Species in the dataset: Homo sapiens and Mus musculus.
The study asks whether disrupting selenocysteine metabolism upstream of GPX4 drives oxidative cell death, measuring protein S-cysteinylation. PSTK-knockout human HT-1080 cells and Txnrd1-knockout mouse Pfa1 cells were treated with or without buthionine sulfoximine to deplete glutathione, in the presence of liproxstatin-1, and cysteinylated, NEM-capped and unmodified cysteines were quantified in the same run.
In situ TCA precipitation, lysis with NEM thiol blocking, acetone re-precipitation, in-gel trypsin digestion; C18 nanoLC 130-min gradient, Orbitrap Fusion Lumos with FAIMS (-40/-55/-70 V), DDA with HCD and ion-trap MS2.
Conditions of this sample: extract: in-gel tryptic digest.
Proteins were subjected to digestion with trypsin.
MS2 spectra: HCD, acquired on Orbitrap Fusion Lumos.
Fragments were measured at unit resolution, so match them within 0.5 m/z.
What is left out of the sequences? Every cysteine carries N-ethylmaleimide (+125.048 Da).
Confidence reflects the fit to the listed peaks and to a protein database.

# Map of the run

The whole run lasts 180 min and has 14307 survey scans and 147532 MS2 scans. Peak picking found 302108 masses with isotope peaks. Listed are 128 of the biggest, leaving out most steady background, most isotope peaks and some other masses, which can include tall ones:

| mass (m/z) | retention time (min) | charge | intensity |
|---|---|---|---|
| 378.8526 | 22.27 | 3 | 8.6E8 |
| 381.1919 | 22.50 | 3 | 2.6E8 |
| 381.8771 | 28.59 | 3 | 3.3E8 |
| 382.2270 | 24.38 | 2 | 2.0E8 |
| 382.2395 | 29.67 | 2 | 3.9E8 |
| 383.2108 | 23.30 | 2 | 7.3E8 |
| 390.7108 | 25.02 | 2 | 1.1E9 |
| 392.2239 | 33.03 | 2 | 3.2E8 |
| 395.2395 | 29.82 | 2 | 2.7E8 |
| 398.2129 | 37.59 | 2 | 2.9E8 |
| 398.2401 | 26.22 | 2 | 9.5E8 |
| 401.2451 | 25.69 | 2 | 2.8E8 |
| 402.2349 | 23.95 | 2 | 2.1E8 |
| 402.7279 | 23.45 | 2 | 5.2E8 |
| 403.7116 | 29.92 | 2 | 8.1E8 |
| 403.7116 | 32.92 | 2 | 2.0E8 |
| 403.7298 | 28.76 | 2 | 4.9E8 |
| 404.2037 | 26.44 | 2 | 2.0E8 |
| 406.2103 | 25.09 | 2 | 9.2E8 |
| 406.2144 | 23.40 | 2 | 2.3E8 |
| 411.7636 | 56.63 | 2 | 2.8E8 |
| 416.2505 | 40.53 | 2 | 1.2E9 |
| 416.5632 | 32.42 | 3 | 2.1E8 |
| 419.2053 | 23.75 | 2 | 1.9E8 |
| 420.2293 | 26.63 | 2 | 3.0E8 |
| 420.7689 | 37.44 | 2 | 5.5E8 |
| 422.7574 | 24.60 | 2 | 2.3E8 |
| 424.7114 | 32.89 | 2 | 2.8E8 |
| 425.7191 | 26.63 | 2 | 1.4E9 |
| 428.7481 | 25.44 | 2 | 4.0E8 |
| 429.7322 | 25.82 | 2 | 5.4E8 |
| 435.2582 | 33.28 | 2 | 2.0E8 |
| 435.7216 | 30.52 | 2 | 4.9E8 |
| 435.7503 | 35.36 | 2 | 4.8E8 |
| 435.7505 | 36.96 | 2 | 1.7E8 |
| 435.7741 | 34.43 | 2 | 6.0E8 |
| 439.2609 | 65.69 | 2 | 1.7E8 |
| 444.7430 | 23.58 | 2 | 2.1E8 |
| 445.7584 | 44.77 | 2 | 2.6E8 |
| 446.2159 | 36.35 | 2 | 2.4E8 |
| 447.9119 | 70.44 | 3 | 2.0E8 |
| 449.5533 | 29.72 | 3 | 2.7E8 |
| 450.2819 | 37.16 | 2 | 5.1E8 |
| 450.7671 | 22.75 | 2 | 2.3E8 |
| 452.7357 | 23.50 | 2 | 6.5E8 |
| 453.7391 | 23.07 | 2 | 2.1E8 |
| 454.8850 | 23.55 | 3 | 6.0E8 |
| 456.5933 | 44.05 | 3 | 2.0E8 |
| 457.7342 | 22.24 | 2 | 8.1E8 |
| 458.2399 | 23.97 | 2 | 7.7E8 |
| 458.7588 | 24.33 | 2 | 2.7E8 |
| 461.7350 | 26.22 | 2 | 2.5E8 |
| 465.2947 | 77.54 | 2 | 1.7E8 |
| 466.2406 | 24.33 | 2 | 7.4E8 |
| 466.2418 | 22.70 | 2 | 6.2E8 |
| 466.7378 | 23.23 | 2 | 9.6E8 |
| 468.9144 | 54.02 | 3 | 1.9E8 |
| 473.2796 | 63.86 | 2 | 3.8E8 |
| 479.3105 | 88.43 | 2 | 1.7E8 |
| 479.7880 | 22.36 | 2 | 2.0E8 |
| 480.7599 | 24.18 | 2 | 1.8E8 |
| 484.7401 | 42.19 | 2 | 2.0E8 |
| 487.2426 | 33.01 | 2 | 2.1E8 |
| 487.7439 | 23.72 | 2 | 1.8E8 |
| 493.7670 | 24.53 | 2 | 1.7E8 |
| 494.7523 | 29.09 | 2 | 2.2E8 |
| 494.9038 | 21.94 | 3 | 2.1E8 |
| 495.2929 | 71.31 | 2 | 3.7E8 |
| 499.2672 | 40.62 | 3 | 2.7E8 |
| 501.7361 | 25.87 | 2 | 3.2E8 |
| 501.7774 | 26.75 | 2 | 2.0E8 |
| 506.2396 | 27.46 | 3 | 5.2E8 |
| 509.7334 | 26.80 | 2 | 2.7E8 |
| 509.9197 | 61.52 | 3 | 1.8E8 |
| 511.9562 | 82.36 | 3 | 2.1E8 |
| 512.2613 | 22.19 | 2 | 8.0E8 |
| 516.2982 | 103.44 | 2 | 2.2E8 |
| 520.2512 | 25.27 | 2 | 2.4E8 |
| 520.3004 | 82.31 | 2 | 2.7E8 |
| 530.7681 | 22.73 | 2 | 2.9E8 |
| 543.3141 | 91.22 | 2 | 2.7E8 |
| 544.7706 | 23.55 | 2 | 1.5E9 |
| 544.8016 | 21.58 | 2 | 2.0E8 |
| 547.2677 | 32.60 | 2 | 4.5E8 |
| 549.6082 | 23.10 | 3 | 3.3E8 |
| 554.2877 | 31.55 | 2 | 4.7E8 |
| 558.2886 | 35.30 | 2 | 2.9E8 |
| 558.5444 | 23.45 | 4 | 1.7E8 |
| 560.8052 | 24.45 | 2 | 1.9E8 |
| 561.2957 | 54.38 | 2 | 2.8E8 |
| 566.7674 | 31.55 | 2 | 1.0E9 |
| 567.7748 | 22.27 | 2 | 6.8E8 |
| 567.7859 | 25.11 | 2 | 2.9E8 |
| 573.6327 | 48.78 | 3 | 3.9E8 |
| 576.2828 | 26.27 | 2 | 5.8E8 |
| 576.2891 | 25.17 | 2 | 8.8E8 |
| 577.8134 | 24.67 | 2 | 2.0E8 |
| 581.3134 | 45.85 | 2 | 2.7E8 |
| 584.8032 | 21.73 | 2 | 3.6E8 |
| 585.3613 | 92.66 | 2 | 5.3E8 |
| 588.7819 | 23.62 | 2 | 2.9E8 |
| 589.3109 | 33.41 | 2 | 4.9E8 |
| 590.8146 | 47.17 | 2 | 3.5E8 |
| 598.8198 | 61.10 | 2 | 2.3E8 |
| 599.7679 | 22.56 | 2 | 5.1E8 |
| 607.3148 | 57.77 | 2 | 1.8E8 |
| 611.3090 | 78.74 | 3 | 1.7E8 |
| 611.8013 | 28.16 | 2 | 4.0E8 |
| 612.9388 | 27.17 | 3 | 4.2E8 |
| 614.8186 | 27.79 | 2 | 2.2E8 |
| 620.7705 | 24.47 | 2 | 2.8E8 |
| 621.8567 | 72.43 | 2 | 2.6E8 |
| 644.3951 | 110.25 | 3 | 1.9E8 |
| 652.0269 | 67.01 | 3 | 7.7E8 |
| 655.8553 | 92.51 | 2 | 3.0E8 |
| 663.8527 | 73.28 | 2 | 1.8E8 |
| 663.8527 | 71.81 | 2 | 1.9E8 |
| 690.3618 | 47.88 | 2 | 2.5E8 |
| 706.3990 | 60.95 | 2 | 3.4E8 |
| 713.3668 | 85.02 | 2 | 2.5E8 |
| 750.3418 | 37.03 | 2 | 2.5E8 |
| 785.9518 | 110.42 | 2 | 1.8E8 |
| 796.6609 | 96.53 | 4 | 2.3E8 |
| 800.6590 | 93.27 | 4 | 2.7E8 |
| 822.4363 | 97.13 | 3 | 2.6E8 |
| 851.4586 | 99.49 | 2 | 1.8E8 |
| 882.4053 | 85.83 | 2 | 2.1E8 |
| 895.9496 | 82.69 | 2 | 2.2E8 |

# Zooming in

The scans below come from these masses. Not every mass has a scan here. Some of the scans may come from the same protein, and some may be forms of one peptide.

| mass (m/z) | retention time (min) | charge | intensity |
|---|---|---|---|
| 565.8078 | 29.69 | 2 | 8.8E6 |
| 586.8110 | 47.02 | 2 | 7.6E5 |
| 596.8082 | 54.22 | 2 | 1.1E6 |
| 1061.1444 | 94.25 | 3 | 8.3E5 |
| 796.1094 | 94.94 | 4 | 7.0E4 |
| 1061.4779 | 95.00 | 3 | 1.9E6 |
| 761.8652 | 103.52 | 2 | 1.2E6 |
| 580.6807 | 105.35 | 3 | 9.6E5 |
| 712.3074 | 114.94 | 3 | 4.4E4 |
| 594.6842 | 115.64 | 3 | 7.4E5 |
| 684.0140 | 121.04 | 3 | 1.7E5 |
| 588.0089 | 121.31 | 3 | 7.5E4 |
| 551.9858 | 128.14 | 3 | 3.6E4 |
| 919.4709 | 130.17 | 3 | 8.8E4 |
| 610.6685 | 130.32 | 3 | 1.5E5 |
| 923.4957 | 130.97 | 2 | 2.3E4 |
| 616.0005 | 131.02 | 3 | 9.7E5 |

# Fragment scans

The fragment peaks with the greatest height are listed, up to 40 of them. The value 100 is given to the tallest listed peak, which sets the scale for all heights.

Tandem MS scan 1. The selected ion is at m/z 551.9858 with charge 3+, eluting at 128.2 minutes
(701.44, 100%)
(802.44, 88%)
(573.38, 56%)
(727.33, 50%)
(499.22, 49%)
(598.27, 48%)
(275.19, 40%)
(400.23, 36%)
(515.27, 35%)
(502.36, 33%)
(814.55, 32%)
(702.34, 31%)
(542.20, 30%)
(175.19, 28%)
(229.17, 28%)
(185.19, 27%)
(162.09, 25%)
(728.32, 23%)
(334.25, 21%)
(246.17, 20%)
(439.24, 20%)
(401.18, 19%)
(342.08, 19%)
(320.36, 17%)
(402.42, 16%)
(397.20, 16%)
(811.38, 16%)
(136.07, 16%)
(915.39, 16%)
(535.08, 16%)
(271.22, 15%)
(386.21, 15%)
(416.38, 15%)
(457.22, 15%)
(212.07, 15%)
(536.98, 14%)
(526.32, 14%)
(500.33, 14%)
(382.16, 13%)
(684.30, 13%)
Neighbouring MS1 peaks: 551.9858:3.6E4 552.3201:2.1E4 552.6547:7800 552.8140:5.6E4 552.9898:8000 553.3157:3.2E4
Possible peptides:
- [Acetyl]-EVEVVEIIQATIIR [90%]
Assignments: y6 701.44, y5 573.38, b6 727.33, b4 499.22, b5 598.27, b3 400.23, y4 502.36, y7 814.55, y6 M+1 702.34, y1 175.19, b6 M+1 728.32, b2 or y2-NH3 271.22, b4 M+1 500.33, b3-H2O 382.16

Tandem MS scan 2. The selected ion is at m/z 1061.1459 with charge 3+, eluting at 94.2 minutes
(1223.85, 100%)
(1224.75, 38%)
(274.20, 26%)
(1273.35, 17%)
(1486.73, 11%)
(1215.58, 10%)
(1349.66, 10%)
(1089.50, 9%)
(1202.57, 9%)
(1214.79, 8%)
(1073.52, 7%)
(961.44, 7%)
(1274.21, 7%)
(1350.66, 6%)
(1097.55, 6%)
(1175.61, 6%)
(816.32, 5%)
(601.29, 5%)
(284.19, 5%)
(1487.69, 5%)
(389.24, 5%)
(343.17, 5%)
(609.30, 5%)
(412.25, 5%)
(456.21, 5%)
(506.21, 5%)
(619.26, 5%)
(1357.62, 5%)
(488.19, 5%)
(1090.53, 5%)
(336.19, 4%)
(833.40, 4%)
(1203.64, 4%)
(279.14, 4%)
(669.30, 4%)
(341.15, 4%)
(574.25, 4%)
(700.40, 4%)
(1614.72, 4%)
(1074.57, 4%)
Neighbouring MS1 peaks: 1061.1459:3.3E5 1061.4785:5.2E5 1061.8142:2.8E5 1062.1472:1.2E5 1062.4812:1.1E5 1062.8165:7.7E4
Possible peptides:
- YDGSTIVPGEQGAEYQHFIQQCTDDVR [99%]
Assignments: y20^2 1223.85, y2 274.20, y21^2 1273.35, y11 1486.73, y10 1349.66, y8 1089.50, y9 1202.57, y20-H2O^2 1214.79, y7 961.44, y10 M+1 1350.66, y11 M+1 1487.69, y3 389.24, a6 609.30, b5-H2O 506.21, b6-H2O 619.26, y8 M+1 1090.53, b3 336.19, y9 M+1 1203.64, b2 279.14, y12 1614.72

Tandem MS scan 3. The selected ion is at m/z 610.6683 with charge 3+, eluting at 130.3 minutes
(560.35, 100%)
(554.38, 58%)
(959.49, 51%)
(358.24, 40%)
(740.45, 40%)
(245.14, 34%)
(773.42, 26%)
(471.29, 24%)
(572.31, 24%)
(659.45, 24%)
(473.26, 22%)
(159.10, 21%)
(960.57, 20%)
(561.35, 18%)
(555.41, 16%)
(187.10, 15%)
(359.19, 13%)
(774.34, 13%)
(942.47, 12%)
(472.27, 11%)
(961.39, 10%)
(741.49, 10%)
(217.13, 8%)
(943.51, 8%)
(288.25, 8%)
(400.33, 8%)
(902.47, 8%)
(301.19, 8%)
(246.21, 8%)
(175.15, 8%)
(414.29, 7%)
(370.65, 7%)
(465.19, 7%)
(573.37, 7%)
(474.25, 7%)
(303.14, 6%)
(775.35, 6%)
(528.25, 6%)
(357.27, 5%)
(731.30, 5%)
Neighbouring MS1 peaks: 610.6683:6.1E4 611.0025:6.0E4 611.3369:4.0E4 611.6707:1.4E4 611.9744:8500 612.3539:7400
Possible peptides:
- [Delta:H(2)C(2)]-FALITWIGENVSGLQR [85%]
Assignments: y5 560.35, b5-H2O 554.38, y9 959.49, b3 358.24, b6-H2O 740.45, b2 245.14, y7 773.42, b4 471.29, b5 572.31, y6 659.45, y4 473.26, imm(W) 159.10, y9 M+1 960.57, y5 M+1 561.35, b5-H2O M+1 555.41, b3 M+1 359.19, y7 M+1 774.34, y9-NH3 942.47, b6-H2O M+1 741.49, a2 217.13, y9-NH3 M+1 943.51, y8 902.47, y1 175.15, b5 M+1 573.37, y4 M+1 474.25, y2 303.14

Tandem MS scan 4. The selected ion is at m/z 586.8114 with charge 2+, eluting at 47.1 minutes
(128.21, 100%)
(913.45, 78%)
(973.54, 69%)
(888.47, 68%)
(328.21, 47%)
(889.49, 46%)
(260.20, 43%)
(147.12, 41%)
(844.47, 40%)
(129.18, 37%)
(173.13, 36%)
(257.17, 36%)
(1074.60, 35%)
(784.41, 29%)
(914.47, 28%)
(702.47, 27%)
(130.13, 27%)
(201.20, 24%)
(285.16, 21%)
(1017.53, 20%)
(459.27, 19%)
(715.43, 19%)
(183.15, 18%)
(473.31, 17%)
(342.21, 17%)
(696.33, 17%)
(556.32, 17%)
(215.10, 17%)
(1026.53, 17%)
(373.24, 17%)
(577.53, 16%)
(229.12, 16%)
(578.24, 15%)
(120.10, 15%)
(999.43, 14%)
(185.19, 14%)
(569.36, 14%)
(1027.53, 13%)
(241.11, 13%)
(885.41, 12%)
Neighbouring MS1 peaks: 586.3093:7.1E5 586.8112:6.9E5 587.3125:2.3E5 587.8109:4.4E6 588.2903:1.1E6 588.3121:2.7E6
Possible peptides:
- [Acetyl]-IEGEGSVLQAK [85%]
Assignments: a1 128.21, y9 888.47, y3-H2O 328.21, y9 M+1 889.49, y1 147.12, a2 257.17, y7 702.47, y2-NH3 201.20, b2 285.16, y10 1017.53, y4 459.27, b3 342.21, b7-H2O 696.33, b10 1026.53, y10-H2O 999.43, b10 M+1 1027.53

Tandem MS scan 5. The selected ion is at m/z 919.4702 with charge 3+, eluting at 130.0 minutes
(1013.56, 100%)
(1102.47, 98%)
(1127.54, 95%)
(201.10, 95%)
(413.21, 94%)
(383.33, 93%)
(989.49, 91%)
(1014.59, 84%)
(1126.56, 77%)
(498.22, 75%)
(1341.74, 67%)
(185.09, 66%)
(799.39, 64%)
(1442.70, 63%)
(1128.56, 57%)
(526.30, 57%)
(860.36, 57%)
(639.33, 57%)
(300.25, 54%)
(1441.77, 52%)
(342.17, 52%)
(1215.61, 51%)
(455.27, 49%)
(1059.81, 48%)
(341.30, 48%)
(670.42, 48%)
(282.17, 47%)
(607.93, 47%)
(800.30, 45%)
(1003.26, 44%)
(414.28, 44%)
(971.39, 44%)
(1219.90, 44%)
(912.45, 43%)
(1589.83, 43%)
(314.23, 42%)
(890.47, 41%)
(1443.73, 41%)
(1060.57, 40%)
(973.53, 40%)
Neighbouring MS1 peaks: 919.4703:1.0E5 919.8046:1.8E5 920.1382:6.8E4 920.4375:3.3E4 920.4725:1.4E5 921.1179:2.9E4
Possible peptides:
- ALCLLLGPDFFTDVITIETADHAR [99%]
Assignments: y9 1013.56, b3 413.21, y3 383.33, y10 1126.56, y4 498.22, b2 185.09, y7 799.39, b4 526.30, b5 639.33, y13 1441.77, y19^2 1059.81, y6 670.42, y18^2 1003.26, y8 912.45

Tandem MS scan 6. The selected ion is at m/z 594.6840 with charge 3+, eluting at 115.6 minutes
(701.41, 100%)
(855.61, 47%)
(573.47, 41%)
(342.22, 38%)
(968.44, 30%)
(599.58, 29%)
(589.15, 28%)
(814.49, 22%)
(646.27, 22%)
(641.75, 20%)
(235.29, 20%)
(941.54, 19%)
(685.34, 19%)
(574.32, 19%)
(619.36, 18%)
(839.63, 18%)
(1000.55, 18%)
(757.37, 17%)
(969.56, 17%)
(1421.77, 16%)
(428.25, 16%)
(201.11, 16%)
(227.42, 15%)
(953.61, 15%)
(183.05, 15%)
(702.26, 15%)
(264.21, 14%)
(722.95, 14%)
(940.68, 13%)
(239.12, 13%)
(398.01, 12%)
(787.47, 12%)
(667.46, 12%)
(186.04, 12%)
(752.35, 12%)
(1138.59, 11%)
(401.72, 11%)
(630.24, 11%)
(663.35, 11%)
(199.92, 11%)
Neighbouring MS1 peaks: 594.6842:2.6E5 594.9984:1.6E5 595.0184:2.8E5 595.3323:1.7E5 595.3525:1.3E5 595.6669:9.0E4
Possible peptides:
- [Acetyl]-KEVEVVEIIQATIIR [45%]
Assignments: y6 701.41, b7 855.61, y5 573.47, b8 968.44, y7 814.49, y5 M+1 574.32, b8 M+1 969.56, b7^2 428.25, y3^2 201.11, y6 M+1 702.26

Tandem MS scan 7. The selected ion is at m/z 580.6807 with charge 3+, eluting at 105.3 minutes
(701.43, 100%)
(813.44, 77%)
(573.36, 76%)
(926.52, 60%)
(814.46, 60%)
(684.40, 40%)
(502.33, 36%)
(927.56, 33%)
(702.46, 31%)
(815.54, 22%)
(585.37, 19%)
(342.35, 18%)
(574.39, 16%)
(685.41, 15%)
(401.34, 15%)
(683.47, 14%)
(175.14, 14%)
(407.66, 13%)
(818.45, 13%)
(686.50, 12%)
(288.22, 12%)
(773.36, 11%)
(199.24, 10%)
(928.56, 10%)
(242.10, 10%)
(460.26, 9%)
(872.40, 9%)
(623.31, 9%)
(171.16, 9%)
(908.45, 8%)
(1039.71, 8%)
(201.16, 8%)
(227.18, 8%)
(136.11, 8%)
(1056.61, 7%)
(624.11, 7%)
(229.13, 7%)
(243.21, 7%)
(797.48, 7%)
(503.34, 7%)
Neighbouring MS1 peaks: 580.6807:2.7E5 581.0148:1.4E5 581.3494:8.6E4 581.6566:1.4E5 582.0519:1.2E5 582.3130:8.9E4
Compared with scan 1, the neutral mass is about 86.08 Da heavier. Recurring here: scan 1's y1, y4, y5 and y6. Moved by the same mass: scan 1's b4 to 585.37 (b5 here), b5 to 684.40 (b6 here), b6 to 813.44 (b7 here).
Possible peptides:
- KEVEVVEIIQATIIR [99%]
Assignments: y6 701.43, b7 813.44, y5 573.36, b8 926.52, b6 684.40, y4 502.33, y6 M+1 702.46, b5 585.37, y5 M+1 574.39, b6 M+1 685.41, y3 401.34, y6-H2O or y12-H2O^2 683.47, y1 175.14, y7^2 or b7^2 407.66, y2 288.22, b8-H2O 908.45, y3^2 201.16, y9 1056.61, y4 M+1 503.34

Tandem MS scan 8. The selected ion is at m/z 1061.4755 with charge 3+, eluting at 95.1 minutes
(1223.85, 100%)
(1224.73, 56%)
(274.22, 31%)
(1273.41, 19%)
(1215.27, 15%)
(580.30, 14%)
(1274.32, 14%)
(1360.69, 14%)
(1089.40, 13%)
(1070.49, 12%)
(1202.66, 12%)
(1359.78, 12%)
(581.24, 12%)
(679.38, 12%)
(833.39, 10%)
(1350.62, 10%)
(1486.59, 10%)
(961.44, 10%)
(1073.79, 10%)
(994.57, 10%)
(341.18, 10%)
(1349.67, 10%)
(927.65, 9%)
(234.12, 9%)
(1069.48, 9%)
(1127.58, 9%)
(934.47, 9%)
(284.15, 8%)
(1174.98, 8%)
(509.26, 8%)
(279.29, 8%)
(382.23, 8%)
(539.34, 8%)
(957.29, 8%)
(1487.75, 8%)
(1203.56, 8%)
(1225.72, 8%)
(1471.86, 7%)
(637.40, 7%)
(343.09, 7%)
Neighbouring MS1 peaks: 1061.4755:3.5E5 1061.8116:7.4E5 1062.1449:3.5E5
Possible peptides:
- YDGSTIVPGEQGAEYQHFIQQCTDDVR selected as M+1 [85%]
Assignments: y20^2 1223.85, y2 274.22, y21^2 1273.41, y8 1089.40, y9 1202.66, y16^3 679.38, y6 or b8 833.39, y10 M+1 1350.62, y11 1486.59, y7 961.44, y10 1349.67, y19^2 or b21^2 1174.98, y11 M+1 1487.75, y9 M+1 1203.56, b6 637.40

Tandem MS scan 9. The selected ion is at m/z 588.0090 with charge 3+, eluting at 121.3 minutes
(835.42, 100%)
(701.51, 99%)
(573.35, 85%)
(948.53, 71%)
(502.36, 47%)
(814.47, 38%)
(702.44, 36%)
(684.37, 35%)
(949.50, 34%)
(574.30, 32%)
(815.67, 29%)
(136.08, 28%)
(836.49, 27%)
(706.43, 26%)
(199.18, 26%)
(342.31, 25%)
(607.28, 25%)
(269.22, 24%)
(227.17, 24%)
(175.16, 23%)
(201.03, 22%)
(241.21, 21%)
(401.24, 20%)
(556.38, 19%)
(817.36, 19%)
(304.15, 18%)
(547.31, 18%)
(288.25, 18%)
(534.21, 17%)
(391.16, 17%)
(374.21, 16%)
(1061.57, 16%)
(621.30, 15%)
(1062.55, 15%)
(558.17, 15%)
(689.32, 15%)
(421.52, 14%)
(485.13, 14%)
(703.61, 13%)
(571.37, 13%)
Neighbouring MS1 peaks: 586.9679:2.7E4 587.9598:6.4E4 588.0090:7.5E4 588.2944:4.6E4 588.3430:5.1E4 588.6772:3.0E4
Compared with scan 7, the neutral mass is about 21.98 Da heavier. Recurring here: that scan's y1, y2, y3, y4, y5 and y6. Shifted by that mass: that scan's b5 to 607.28, b6 to 706.43, b7 to 835.42, b8 to 948.53.
Possible peptides:
- KEVEVVEIIQATIIR with a sodium ion in place of a proton (+21.982 Da); the site is not settled [90%]
Assignments: b7 835.42, y6 701.51, y5 573.35, b8 948.53, y4 502.36, y7 814.47, y6 M+1 702.44, b8 M+1 949.50, y5 M+1 574.30, b7 M+1 836.49, b6 706.43, b5 607.28, y1 175.16, b2-NH3 241.21, y3 401.24, y5-NH3 556.38, y14^2 or b7-H2O 817.36, b5^2 304.15, y2 288.25, b9 1061.57, b6-NH3 689.32

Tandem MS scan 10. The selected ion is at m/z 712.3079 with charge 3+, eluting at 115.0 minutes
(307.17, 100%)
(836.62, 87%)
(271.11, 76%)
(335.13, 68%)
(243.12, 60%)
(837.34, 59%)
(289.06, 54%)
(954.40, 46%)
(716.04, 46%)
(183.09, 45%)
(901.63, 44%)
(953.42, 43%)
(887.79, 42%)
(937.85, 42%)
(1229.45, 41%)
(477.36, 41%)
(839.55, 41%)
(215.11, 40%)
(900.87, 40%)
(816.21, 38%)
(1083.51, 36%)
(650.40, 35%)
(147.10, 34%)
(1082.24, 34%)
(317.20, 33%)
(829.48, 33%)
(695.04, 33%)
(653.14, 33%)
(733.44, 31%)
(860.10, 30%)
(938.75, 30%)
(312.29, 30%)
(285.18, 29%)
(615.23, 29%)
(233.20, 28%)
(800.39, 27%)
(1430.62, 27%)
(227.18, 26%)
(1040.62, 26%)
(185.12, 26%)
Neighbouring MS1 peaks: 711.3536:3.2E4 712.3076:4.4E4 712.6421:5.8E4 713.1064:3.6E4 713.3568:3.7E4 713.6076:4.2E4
Possible peptides: unassigned

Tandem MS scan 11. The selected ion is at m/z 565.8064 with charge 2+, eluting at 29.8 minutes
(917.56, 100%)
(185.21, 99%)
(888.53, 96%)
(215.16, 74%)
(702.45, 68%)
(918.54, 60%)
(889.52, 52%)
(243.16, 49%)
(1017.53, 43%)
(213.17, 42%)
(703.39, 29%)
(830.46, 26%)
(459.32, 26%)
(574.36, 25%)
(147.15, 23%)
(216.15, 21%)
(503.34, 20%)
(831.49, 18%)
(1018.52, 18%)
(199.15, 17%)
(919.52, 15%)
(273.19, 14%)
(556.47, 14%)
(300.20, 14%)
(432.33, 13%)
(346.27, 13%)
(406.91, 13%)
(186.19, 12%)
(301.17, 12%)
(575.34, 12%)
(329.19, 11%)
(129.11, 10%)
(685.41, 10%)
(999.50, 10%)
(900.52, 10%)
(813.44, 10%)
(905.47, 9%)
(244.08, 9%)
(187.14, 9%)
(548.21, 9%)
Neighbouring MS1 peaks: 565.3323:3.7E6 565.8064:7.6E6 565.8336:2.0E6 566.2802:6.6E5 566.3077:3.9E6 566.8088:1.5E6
Relative to scan 4, this peptide measures about 42.01 Da lighter. The peaks in common include that scan's y1, y4, y7, y9 and y10. Moved by the same mass: scan 4's b2 to 243.16, b3 to 300.20.
Possible peptides:
- IEGEGSVLQAK [99%]
Assignments: y9 888.53, a2 215.16, y7 702.45, y9 M+1 889.52, b2 243.16, y10 1017.53, y7 M+1 703.39, y4 459.32, y1 147.15, y8 831.49, y10 M+1 1018.52, b3 300.20, y3 346.27, y3-NH3 329.19, y1-H2O 129.11, y7-NH3 685.41, y10-H2O 999.50, y8-H2O 813.44

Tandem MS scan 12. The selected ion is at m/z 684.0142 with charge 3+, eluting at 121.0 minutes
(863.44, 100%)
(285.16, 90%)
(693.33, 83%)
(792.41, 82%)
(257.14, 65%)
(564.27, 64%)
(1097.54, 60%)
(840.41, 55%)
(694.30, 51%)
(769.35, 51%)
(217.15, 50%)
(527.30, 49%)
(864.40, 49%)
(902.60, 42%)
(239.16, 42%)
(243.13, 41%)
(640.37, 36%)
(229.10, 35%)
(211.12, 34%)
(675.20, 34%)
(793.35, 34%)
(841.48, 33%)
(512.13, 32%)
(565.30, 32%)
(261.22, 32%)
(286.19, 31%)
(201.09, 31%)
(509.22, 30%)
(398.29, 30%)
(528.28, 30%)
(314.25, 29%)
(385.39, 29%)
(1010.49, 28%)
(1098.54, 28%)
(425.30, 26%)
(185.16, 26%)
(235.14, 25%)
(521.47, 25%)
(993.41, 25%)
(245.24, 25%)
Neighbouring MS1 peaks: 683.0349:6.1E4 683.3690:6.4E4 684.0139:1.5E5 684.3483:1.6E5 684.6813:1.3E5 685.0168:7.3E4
Possible peptides:
- [Acetyl]-ELLELEALSM[Oxidation]AVESTGTAK [85%]
Assignments: y9 863.44, b2 285.16, y7 693.33, y8 792.41, a2 257.14, y6 564.27, y11 1097.54, b7 840.41, b6 769.35, b4 527.30, y9 M+1 864.40, y5^2 239.16, b5 640.37, y8 M+1 793.35, b7 M+1 841.48, y6 M+1 565.30, b4-H2O 509.22, b3 398.29, b6^2 385.39, y10 1010.49, y11 M+1 1098.54, y10-NH3 993.41

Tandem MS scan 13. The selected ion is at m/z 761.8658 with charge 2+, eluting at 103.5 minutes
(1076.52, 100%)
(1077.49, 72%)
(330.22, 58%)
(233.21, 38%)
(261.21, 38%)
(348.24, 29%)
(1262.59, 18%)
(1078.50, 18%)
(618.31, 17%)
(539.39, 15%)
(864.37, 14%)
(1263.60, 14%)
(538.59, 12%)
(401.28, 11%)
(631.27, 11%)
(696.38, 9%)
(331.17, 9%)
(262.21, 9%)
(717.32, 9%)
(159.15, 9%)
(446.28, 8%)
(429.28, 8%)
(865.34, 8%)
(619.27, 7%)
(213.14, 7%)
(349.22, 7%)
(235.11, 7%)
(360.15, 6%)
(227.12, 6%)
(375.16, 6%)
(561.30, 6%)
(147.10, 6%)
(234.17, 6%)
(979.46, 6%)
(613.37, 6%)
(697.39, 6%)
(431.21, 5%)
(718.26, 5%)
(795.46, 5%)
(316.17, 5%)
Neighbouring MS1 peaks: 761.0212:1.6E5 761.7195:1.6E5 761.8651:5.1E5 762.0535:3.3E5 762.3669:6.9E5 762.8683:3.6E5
Possible peptides:
- LFSVPDFVGDACK [99%]
Assignments: y9 1076.52, b3-H2O 330.22, a2 233.21, b2 261.21, b3 348.24, y11 1262.59, y5 618.31, y7 864.37, y11 M+1 1263.60, y9^2 538.59, y12-H2O^2 696.38, y6 717.32, y3 446.28, y7 M+1 865.34, y5 M+1 619.27, y2 375.16, y4 561.30, y1 147.10, y8 979.46, y6 M+1 718.26

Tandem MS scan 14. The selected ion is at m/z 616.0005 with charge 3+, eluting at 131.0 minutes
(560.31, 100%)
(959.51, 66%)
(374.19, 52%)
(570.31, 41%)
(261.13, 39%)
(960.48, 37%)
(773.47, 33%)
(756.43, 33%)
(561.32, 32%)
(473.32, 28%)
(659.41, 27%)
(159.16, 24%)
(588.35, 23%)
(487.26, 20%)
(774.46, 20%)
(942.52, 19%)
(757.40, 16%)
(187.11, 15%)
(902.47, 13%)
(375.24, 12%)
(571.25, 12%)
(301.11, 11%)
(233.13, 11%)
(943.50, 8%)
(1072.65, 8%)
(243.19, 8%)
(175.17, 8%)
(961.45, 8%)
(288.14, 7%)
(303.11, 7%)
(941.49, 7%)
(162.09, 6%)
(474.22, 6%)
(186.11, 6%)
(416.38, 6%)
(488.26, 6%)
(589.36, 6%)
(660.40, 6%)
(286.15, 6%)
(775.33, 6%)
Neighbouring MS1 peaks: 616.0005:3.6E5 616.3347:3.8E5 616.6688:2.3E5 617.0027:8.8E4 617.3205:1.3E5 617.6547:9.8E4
Against scan 3, this peptide measures about 16.00 Da heavier. Recurring here: scan 3's y1, y2, y4, y5, y6, y7, y8 and y9. Shifted by that mass: scan 3's b2 to 261.13, b3 to 374.19, b4 to 487.26, b5 to 588.35.
Possible peptides:
- [Acetyl]-FALITWIGENVSGLQR [85%]
Assignments: y5 560.31, y9 959.51, b3 374.19, b5-H2O 570.31, b2 261.13, y9 M+1 960.48, y7 773.47, b6-H2O or y7-NH3 756.43, y5 M+1 561.32, y4 473.32, y6 659.41, imm(W) 159.16, b5 588.35, b4 487.26, y9-NH3 942.52, y8 902.47, b3 M+1 375.24, b5-H2O M+1 571.25, a2 233.13, y9-NH3 M+1 943.50, y10 1072.65, b2-H2O 243.19, y1 175.17, y2 303.11, y9-H2O 941.49, a1 162.09, y4 M+1 474.22, y3 416.38, b4 M+1 488.26, b5 M+1 589.36, y6 M+1 660.40, y2-NH3 286.15

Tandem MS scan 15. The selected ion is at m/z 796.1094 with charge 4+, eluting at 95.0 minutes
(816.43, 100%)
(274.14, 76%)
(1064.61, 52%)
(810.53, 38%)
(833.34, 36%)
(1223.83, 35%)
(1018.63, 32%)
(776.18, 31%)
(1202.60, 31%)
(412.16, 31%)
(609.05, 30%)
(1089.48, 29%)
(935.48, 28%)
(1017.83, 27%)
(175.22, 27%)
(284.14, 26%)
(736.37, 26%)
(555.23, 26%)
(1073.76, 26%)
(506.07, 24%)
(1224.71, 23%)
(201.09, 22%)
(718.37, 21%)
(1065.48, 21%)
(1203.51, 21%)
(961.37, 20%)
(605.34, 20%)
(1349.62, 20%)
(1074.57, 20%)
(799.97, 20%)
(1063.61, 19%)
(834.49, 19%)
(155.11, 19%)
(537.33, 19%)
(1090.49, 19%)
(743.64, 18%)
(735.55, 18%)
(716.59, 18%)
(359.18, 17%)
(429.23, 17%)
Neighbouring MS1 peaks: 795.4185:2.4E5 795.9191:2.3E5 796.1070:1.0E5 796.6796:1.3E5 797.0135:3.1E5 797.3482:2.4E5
Same neutral mass as scan 2, in a different charge state. Recurring here: that scan's y2, y7, y8, y9, y10 and y20^2.
Possible peptides:
- YDGSTIVPGEQGAEYQHFIQQCTDDVR [90%]
Assignments: y2 274.14, y6 833.34, y20^2 1223.83, y9 1202.60, y8 1089.48, y16^2 1017.83, y1 175.22, b7 736.37, b7-H2O 718.37, y9 M+1 1203.51, y7 961.37, y5 605.34, y10 1349.62, y6 M+1 834.49, y8 M+1 1090.49

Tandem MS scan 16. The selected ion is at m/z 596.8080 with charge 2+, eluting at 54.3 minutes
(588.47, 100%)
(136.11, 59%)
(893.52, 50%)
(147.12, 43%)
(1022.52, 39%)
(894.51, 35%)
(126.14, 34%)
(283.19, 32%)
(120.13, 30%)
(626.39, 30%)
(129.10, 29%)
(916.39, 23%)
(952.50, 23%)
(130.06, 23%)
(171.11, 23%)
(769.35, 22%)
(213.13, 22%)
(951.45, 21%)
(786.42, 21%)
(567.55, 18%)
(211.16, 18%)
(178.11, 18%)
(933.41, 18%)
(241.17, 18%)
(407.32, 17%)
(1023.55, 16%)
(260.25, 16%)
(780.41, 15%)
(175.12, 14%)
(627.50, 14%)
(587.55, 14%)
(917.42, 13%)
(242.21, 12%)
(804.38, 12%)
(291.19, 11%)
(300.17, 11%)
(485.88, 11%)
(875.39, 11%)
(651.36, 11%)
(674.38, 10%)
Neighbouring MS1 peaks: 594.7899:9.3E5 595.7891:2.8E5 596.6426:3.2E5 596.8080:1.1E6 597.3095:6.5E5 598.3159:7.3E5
Possible peptides:
- [Acetyl]-KELEEDFIK [90%]
Assignments: y7 893.52, y1 147.12, y8 1022.52, y7 M+1 894.51, b2-NH3 283.19, imm(F) 120.13, y1-H2O 129.10, b7-NH3 916.39, b1 171.11, b6-NH3 769.35, b6 786.42, b7 933.41, y3 407.32, y8 M+1 1023.55, y2 260.25, y6 780.41, b7-NH3 M+1 917.42, b2 300.17, y5 651.36

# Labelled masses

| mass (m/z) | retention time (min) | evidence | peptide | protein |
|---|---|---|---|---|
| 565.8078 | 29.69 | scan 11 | IEGEGSVLQAK | MVP |
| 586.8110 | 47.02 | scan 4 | [Acetyl]-IEGEGSVLQAK | MVP |
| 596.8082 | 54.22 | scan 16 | [Acetyl]-KELEEDFIK | COTL1 |
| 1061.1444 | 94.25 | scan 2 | YDGSTIVPGEQGAEYQHFIQQCTDDVR | COTL1 |
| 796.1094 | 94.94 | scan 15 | YDGSTIVPGEQGAEYQHFIQQCTDDVR | COTL1 |
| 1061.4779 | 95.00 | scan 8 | YDGSTIVPGEQGAEYQHFIQQCTDDVR selected as M+1 | COTL1 |
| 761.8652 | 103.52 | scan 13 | LFSVPDFVGDACK | MVP |
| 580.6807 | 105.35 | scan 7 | KEVEVVEIIQATIIR | MVP |
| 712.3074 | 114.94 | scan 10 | no label | - |
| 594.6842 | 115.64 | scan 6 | [Acetyl]-KEVEVVEIIQATIIR (only a guess) | MVP, if the peptide is right |
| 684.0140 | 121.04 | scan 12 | [Acetyl]-ELLELEALSM[Oxidation]AVESTGTAK | MVP |
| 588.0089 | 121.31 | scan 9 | KEVEVVEIIQATIIR with a sodium ion in place of a proton (+21.982 Da) (unlocalised) | MVP |
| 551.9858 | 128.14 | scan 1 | [Acetyl]-EVEVVEIIQATIIR | MVP |
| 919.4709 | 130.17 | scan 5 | ALCLLLGPDFFTDVITIETADHAR | MVP |
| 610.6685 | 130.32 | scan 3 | [Delta:H(2)C(2)]-FALITWIGENVSGLQR | COTL1 |
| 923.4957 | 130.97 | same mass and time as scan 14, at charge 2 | [Acetyl]-FALITWIGENVSGLQR | COTL1 |
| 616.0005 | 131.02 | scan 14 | [Acetyl]-FALITWIGENVSGLQR | COTL1 |

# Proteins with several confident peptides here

- Scans 1, 4, 5, 7, 9, 11, 12 and 13: 6 peptides of Major vault protein (MVP, Q14764, Homo sapiens). These scans cover residues 155-169, 513-536, 561-573, 705-723 and 735-745 of its 893 residues. Scan 6 may belong here too.
- Scans 2, 3, 8, 14, 15 and 16: 3 peptides of Coactosin-like protein (COTL1, Q14019, Homo sapiens). These scans cover residues 31-57, 76-91 and 118-126 of its 142 residues.